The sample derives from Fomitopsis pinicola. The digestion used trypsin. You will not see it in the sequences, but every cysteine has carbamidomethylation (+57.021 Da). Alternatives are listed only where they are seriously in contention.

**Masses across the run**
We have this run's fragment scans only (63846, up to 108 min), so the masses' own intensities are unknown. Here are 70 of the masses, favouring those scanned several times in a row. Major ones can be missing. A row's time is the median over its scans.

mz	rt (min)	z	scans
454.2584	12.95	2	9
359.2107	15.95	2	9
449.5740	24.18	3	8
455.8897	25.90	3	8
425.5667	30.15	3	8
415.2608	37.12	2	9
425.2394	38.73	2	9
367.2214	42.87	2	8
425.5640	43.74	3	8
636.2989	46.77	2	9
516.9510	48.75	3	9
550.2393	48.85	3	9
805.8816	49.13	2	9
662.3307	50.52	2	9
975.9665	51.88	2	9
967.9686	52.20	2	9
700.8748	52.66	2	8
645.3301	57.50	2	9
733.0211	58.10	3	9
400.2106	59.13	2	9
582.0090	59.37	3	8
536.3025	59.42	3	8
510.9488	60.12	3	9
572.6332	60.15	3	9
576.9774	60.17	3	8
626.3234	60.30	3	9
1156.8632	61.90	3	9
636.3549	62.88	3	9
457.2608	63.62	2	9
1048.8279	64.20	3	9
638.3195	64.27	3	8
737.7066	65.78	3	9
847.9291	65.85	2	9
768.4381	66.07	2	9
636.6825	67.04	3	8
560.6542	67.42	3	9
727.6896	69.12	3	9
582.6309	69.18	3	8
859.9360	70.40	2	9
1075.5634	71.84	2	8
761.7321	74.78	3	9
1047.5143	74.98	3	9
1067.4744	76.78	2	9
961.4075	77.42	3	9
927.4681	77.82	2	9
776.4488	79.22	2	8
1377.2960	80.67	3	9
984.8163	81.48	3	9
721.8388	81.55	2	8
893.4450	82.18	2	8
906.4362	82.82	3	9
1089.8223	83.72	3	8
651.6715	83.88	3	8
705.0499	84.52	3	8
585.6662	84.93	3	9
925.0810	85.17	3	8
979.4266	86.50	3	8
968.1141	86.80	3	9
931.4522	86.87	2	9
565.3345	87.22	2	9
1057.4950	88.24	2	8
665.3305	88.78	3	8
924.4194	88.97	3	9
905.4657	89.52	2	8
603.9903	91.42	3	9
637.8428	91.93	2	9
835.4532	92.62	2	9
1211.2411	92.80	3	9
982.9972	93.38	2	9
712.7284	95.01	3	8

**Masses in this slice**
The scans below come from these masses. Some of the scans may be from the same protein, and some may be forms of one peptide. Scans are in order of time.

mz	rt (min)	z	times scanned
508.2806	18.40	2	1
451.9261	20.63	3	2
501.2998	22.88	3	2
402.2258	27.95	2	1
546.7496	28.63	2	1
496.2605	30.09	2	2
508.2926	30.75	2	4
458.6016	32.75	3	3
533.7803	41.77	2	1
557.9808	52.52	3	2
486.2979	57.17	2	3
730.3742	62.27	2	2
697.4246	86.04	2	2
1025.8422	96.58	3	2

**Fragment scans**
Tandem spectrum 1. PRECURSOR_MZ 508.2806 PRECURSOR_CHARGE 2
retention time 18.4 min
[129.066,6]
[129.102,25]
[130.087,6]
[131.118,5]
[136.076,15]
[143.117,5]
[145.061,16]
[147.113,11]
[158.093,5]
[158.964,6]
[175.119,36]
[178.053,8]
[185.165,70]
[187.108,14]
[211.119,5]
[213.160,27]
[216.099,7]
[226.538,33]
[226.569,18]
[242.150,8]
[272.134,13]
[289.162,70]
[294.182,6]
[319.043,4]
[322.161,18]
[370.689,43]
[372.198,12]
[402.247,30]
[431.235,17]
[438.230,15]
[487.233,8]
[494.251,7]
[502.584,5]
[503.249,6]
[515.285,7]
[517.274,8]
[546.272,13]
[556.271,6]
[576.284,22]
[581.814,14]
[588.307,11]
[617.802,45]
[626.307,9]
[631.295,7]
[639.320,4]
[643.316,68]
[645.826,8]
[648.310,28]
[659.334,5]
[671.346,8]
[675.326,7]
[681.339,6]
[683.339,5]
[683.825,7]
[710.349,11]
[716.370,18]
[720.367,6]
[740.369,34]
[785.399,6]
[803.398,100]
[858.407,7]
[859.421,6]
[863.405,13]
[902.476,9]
Fragment ions:
m/z 175.119: y1 +R
m/z 402.247: y4 +GVA
m/z 517.274: y5 +D
m/z 588.307: y6 +A
m/z 716.370: y8 +GA
m/z 803.398: y9 +S
m/z 902.476: y10 +V
m/z 213.160: b2 +IV
m/z 671.346: b8
m/z 158.093: y1-NH3
m/z 785.399: y9-H2O
m/z 185.165: a2
m/z 216.099: int SGA
Proposed peptides:
* IVSGAADGVAR - 0.90
* VLSGAADGVAR - 0.05
From: Uncharacterized protein (FOMPIDRAFT_1024294, S8FLV7, Fomitopsis schrenkii)

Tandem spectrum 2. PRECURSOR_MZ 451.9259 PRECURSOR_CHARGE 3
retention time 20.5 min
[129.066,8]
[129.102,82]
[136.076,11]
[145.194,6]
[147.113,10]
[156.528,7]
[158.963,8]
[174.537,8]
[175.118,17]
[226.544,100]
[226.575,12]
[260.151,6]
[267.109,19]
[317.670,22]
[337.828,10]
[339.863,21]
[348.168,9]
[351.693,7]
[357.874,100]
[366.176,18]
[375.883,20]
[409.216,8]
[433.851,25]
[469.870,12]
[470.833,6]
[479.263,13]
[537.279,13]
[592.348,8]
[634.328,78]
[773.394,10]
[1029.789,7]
Fragment ions:
m/z 175.118: y1 +R
m/z 409.216: y3 +YA
m/z 537.279: y4 +Q
m/z 634.328: y5 +P
m/z 317.670: y5++
m/z 267.109: b2 +HE
m/z 366.176: b3 +V
m/z 479.263: b4 +L
m/z 592.348: b5 +L
m/z 348.168: b3-H2O
m/z 136.076: imm. Y
Proposed peptides:
* HEVLLKPQYAR - 0.99
From: Cytochrome b5 heme-binding domain-containing protein (FOMPIDRAFT_1059777, S8FIT0, Fomitopsis schrenkii)

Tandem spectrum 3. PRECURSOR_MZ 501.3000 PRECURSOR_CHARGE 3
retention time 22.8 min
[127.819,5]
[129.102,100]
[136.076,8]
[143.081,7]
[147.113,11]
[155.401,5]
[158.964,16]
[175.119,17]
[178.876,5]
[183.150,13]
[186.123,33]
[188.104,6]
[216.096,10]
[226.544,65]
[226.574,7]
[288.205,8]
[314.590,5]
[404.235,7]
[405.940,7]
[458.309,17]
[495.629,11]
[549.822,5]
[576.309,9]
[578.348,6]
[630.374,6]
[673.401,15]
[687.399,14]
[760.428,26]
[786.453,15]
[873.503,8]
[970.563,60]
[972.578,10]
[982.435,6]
Fragment ions:
m/z 175.119: y1 +R
m/z 288.205: y2 +I
m/z 458.309: y4 +AV
m/z 673.401: y6 +SQ
m/z 760.428: y7 +S
m/z 873.503: y8 +L
m/z 970.563: y9 +P
m/z 578.348: y11++ +GK
m/z 687.399: y13++ +AF
m/z 404.235: b4
m/z 495.629: precursor-NH3+++
Proposed peptides:
* KAFGKPLSSQAVIR - 0.99
From: Cytochrome b5 heme-binding domain-containing protein (FOMPIDRAFT_1059777, S8FIT0, Fomitopsis schrenkii)

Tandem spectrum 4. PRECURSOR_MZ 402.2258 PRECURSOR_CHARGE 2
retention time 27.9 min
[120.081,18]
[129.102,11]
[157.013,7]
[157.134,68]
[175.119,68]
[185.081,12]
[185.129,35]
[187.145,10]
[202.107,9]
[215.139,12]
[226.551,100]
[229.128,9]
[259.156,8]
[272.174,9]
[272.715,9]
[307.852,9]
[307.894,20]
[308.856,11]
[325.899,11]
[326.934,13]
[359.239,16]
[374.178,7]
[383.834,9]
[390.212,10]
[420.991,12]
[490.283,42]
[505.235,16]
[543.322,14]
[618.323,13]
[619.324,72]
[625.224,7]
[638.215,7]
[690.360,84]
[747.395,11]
Fragment ions:
m/z 175.119: y1 +R
m/z 359.239: y3 +IA
m/z 490.283: y4 +M
m/z 619.324: y5 +E
m/z 690.360: y6 +A
m/z 185.129: b2 +LA
m/z 229.128: y2-NH3
m/z 157.134: a2
Proposed peptides:
* LAEMIAR - 0.95
From: Cytochrome b5 heme-binding domain-containing protein (FOMPIDRAFT_1059777, S8FIT0, Fomitopsis schrenkii)

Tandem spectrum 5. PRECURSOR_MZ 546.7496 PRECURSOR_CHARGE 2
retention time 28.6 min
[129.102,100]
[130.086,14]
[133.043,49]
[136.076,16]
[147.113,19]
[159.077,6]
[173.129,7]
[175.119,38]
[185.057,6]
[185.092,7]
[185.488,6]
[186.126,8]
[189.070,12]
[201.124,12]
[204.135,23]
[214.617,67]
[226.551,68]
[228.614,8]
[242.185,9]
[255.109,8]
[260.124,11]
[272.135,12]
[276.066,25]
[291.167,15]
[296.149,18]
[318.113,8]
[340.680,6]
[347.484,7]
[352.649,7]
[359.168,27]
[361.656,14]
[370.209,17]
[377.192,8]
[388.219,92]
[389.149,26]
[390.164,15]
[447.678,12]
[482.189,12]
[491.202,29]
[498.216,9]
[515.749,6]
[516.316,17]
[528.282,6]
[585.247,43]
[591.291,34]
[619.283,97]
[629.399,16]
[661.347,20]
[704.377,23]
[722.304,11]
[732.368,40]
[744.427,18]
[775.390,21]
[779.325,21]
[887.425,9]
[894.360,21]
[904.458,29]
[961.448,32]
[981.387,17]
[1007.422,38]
Fragment ions:
m/z 175.119: y1 +R
m/z 661.347: y6
m/z 775.390: y7 +N
m/z 961.448: y9 +GE
m/z 189.070: b2 +MG
m/z 318.113: b3 +E
Proposed peptides:
* MGENGLNAMR - 0.90
From: Cytochrome b5 heme-binding domain-containing protein (FOMPIDRAFT_1059777, S8FIT0, Fomitopsis schrenkii)
Further peaks fit a co-eluting peptide: DRSPYLCDLKPSGK, charge 3, m/z 545.94; its peaks: y1 147.113, y2 204.135, b2 272.135, y3 291.167, b3 359.168, y4 388.219, y5 516.316, b5 619.283, y6 629.399, b6 732.368, y7 744.427, y8 904.458, b8 1007.422

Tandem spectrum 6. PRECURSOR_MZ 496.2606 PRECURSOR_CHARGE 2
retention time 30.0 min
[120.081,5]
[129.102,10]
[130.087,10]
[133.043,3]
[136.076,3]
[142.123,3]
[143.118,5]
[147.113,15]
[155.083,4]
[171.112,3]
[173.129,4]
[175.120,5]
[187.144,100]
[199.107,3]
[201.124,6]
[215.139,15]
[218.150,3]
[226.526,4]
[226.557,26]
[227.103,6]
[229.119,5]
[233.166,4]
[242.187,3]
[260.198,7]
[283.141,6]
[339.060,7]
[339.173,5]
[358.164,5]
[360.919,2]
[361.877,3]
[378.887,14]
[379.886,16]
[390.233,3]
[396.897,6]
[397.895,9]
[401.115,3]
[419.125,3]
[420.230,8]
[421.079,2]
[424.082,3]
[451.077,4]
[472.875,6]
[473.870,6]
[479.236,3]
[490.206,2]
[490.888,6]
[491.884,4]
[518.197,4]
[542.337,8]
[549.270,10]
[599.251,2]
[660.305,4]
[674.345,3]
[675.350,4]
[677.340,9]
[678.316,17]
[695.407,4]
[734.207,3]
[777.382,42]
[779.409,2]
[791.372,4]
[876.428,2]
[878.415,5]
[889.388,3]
Fragment ions:
m/z 147.113: y1 +K
m/z 260.198: y2 +L
m/z 420.230: y3 +C
m/z 549.270: y4 +E
m/z 678.316: y5 +E
m/z 777.382: y6 +V
m/z 215.139: b2 +TI
m/z 129.102: y1-H2O
m/z 130.087: y1-NH3
m/z 242.187: y2-H2O
m/z 660.305: y5-H2O
m/z 187.144: a2
m/z 201.124: int VE-CO
m/z 229.119: int VE
m/z 358.164: int VEE
m/z 401.115: int EEC-H2O
m/z 419.125: int EEC
m/z 133.043: imm. C(cam)
Proposed peptides:
* TIVEECLK - 0.99
From: Cytochrome b5 heme-binding domain-containing protein (FOMPIDRAFT_1059777, S8FIT0, Fomitopsis schrenkii)

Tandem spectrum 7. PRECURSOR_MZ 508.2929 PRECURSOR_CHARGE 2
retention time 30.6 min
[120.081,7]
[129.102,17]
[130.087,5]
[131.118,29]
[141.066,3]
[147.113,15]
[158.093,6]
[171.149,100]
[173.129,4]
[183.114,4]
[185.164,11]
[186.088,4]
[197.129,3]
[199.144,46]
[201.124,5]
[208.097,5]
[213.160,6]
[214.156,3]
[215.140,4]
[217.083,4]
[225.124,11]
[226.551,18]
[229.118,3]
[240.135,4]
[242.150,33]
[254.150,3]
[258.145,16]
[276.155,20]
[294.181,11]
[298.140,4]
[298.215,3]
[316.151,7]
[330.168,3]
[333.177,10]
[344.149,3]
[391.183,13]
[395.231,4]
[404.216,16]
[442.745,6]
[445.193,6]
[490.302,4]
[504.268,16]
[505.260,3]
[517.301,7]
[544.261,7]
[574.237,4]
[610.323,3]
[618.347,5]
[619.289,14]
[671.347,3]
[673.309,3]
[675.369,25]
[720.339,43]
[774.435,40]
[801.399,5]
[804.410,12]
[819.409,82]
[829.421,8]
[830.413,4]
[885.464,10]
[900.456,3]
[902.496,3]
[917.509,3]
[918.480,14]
Fragment ions:
m/z 147.113: y1 +K
m/z 276.155: y2 +E
m/z 333.177: y3 +G
m/z 404.216: y4 +A
m/z 517.301: y5 +I
m/z 618.347: y6 +T
m/z 675.369: y7 +G
m/z 774.435: y8 +V
m/z 902.496: y9 +Q
m/z 242.150: b2 +LQ
m/z 129.102: y1-H2O
m/z 130.087: y1-NH3
m/z 258.145: y2-H2O
m/z 316.151: y3-NH3
m/z 885.464: y9-NH3
m/z 442.745: y9-H2O++
m/z 225.124: b2-NH3
m/z 214.156: a2
Proposed peptides:
* LQVGTIAGEK - 0.99
From: Cytochrome b5 heme-binding domain-containing protein (FOMPIDRAFT_1059777, S8FIT0, Fomitopsis schrenkii)
Further peaks fit a co-eluting peptide: VVVTDLDEK, charge 2, m/z 509.28; its peaks: b2 199.144, b3 298.215, y3 391.183, y4 504.268, y6 720.339, y7 819.409, y8 918.480

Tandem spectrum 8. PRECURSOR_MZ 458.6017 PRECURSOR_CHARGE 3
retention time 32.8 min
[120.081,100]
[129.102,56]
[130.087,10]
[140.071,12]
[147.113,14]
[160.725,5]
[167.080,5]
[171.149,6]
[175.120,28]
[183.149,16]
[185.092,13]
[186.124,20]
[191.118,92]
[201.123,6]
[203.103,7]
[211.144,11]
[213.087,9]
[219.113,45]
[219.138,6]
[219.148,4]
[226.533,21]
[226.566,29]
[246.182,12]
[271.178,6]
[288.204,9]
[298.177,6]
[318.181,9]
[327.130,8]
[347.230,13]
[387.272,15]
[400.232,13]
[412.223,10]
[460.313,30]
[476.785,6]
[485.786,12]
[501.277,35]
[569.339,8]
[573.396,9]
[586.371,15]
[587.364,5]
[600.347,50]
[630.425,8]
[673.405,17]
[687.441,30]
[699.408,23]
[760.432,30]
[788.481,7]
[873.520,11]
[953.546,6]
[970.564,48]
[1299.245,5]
Compared with scan 3, the neutral mass is about 128.09 Da lighter. Shared peaks include that scan's y1, y2, y6, y7, y8 and y9.
Fragment ions:
m/z 175.120: y1 +R
m/z 288.204: y2 +I
m/z 387.272: y3 +V
m/z 586.371: y5 +QA
m/z 673.405: y6 +S
m/z 760.432: y7 +S
m/z 873.520: y8 +L
m/z 970.564: y9 +P
m/z 485.786: y9++
m/z 219.113: b2 +AF
m/z 501.277: b5 +GKP
m/z 600.347: b12++
m/z 271.178: y2-NH3
m/z 569.339: y5-NH3
m/z 953.546: y9-NH3
m/z 476.785: y9-H2O++
m/z 191.118: a2
m/z 183.149: int PL-CO
m/z 186.124: int GK
m/z 201.123: int LS
m/z 211.144: int PL
m/z 298.177: int PLS
m/z 120.081: imm. F
Proposed peptides:
* AFGKPLSSQAVIR - 0.99
From: Cytochrome b5 heme-binding domain-containing protein (FOMPIDRAFT_1059777, S8FIT0, Fomitopsis schrenkii)

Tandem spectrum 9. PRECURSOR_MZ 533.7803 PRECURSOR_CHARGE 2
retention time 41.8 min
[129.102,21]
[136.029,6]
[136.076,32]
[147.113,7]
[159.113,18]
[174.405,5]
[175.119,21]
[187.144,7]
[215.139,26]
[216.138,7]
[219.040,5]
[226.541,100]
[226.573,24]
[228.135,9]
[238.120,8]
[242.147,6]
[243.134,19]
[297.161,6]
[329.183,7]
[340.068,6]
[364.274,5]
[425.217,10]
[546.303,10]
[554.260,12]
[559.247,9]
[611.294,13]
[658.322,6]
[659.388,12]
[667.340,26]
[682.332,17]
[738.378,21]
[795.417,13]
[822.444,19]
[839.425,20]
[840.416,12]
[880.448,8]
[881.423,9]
Fragment ions:
m/z 175.119: y1 +R
m/z 425.217: y3 +YS
m/z 554.260: y4 +E
m/z 667.340: y5 +L
m/z 738.378: y6 +A
m/z 839.425: y7 +T
m/z 228.135: b3 +GGI
m/z 329.183: b4 +T
m/z 136.076: imm. Y
Proposed peptides:
* GGITALEYSR - 0.99
From: Uncharacterized protein (FOMPIDRAFT_1024294, S8FLV7, Fomitopsis schrenkii)

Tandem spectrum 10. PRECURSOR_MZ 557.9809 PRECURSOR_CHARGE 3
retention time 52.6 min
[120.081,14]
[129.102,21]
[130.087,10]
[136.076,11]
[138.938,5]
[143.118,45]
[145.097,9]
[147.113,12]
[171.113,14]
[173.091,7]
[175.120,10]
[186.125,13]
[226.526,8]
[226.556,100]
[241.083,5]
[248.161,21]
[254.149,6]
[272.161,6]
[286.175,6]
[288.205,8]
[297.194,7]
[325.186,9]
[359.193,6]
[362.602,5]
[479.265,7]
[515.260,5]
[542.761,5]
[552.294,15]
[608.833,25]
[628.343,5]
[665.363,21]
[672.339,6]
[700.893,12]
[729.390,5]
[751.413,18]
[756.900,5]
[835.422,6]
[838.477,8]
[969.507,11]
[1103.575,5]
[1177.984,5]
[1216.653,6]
Fragment ions:
m/z 147.113: y1 +K
m/z 248.161: y2 +T
m/z 1103.575: y10
m/z 552.294: y10++
m/z 1216.653: y11 +L
m/z 608.833: y11++
m/z 700.893: y13++ +AI
m/z 751.413: y14++ +T
m/z 171.113: b2 +GL
m/z 272.161: b3 +T
m/z 129.102: y1-H2O
m/z 130.087: y1-NH3
m/z 359.193: y3-H2O
m/z 254.149: b3-H2O
m/z 325.186: b4-H2O
m/z 143.118: a2
m/z 145.097: int TA-CO
m/z 173.091: int TA
m/z 286.175: int LTA
Proposed peptides:
* GLTAILVERGEGVETK - 0.90
From: Cytochrome b5 heme-binding domain-containing protein (FOMPIDRAFT_1059777, S8FIT0, Fomitopsis schrenkii)

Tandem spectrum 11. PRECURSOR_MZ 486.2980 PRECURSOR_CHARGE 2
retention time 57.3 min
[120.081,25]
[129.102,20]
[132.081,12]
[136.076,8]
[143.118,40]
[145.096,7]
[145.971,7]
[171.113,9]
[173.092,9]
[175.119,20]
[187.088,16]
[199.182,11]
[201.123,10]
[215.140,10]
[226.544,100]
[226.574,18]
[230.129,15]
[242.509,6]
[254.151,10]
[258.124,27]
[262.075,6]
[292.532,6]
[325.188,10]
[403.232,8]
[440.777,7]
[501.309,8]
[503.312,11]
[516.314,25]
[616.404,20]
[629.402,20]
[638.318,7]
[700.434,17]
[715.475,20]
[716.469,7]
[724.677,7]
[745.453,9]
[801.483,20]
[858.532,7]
Relative to scan 10, the neutral mass is about 700.34 Da lighter. The peaks in common include scan 10's b2. Moved by the same mass: that scan's y10 to 403.232 (y3 here), y11 to 516.314 (y4 here).
Fragment ions:
m/z 175.119: y1 +R
m/z 403.232: y3 +VE
m/z 516.314: y4 +L
m/z 629.402: y5 +I
m/z 700.434: y6 +A
m/z 801.483: y7 +T
m/z 171.113: b2 +GL
m/z 254.151: b3-H2O
m/z 325.188: b4-H2O
m/z 143.118: a2
Proposed peptides:
* GLTAILVER - 0.99
From: Cytochrome b5 heme-binding domain-containing protein (FOMPIDRAFT_1059777, S8FIT0, Fomitopsis schrenkii)

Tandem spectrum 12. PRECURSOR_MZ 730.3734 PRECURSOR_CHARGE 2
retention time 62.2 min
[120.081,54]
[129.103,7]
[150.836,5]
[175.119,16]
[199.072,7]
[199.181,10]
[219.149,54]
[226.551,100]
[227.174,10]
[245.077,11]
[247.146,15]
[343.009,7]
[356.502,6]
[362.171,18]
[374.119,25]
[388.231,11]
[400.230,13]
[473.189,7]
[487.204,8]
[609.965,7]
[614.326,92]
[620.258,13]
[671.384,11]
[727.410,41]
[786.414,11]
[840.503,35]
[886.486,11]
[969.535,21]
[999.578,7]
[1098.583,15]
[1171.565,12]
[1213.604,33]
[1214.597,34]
Fragment ions:
m/z 175.119: y1 +R
m/z 388.231: y4 +AAA
m/z 614.326: y6 +PE
m/z 727.410: y7 +I
m/z 840.503: y8 +I
m/z 969.535: y9 +E
m/z 1098.583: y10 +E
m/z 1213.604: y11 +D
m/z 247.146: b2 +FV
m/z 362.171: b3 +D
m/z 620.258: b5 +EE
m/z 1214.597: b11
m/z 219.149: a2
m/z 199.181: int II-CO
m/z 227.174: int II
m/z 245.077: int DE
m/z 374.119: int DEE
m/z 473.189: int VDEE
m/z 487.204: int DEEI
m/z 120.081: imm. F
Proposed peptides:
* FVDEEIIPEAAAR - 0.99
From: Cytochrome b5 heme-binding domain-containing protein (FOMPIDRAFT_1059777, S8FIT0, Fomitopsis schrenkii)

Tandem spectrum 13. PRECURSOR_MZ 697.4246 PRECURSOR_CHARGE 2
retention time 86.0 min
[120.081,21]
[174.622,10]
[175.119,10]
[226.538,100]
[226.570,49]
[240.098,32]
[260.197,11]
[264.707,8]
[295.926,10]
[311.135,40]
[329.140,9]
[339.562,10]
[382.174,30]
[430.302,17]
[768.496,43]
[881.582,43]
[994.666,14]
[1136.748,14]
Fragment ions:
m/z 260.197: y2 +LK
m/z 430.302: y4 +GL
m/z 768.496: y8
m/z 881.582: y9 +L
m/z 994.666: y10 +L
m/z 1136.748: y12 +AA
m/z 240.098: b2-H2O
m/z 311.135: b3-H2O
m/z 382.174: b4-H2O
Proposed peptides:
* EQAALLAGPIGLLK - 0.99
From: Cytochrome b5 heme-binding domain-containing protein (FOMPIDRAFT_1059777, S8FIT0, Fomitopsis schrenkii)

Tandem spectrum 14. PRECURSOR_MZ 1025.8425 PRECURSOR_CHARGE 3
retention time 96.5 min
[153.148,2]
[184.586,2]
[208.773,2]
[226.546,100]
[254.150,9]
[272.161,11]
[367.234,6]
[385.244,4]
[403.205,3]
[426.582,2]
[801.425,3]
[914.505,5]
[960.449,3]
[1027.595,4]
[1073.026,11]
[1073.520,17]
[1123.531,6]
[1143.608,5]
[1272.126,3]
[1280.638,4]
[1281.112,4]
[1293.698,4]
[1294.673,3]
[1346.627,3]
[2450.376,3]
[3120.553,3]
Fragment ions:
m/z 801.425: y7
m/z 914.505: y8 +I
m/z 1027.595: y9 +L
m/z 1293.698: y11 +HE
m/z 1073.026: y18++
m/z 1123.531: y19++ +T
m/z 1280.638: y23++
m/z 272.161: b3 +GLT
m/z 385.244: b4 +L
m/z 960.449: b18++
m/z 1272.126: y23-NH3++
m/z 254.150: b3-H2O
m/z 367.234: b4-H2O
m/z 403.205: int TLMG
m/z 1073.520: y18++ isotope
Proposed peptides:
* GLTLMGGTVTPEEFDSFHELILNQEAAR - 0.90
From: Cytochrome b5 heme-binding domain-containing protein (FOMPIDRAFT_1059777, S8FIT0, Fomitopsis schrenkii)

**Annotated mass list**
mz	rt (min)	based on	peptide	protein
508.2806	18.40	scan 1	IVSGAADGVAR	Uncharacterized protein (S8FLV7)
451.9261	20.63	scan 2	HEVLLKPQYAR	Cytochrome b5 heme-binding domain-containing protein (S8FIT0)
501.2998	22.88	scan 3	KAFGKPLSSQAVIR	Cytochrome b5 heme-binding domain-containing protein (S8FIT0)
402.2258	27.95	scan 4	LAEMIAR	Cytochrome b5 heme-binding domain-containing protein (S8FIT0)
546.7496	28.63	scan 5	MGENGLNAMR	Cytochrome b5 heme-binding domain-containing protein (S8FIT0)
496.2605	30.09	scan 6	TIVEECLK	Cytochrome b5 heme-binding domain-containing protein (S8FIT0)
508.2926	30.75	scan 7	LQVGTIAGEK	Cytochrome b5 heme-binding domain-containing protein (S8FIT0)
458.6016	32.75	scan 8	AFGKPLSSQAVIR	Cytochrome b5 heme-binding domain-containing protein (S8FIT0)
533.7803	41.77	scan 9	GGITALEYSR	Uncharacterized protein (S8FLV7)
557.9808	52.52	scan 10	GLTAILVERGEGVETK	Cytochrome b5 heme-binding domain-containing protein (S8FIT0)
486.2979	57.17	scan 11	GLTAILVER	Cytochrome b5 heme-binding domain-containing protein (S8FIT0)
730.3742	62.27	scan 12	FVDEEIIPEAAAR	Cytochrome b5 heme-binding domain-containing protein (S8FIT0)
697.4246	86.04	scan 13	EQAALLAGPIGLLK	Cytochrome b5 heme-binding domain-containing protein (S8FIT0)
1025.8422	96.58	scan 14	GLTLMGGTVTPEEFDSFHELILNQEAAR	Cytochrome b5 heme-binding domain-containing protein (S8FIT0)

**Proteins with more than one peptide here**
- Scans 1 and 9: 2 peptides of Uncharacterized protein (FOMPIDRAFT_1024294, S8FLV7, Fomitopsis schrenkii). These scans cover residues 59-68 and 201-211 of its 419 residues.
- Scans 2, 3, 4, 5, 6, 7, 8, 10, 11, 12, 13 and 14: 12 peptides of Cytochrome b5 heme-binding domain-containing protein (FOMPIDRAFT_1059777, S8FIT0, Fomitopsis schrenkii). These scans cover residues 68-88, 133-145, 160-169, 178-205, 305-320, 379-386, 392-405, 408-414 and 436-449 of its 519 residues.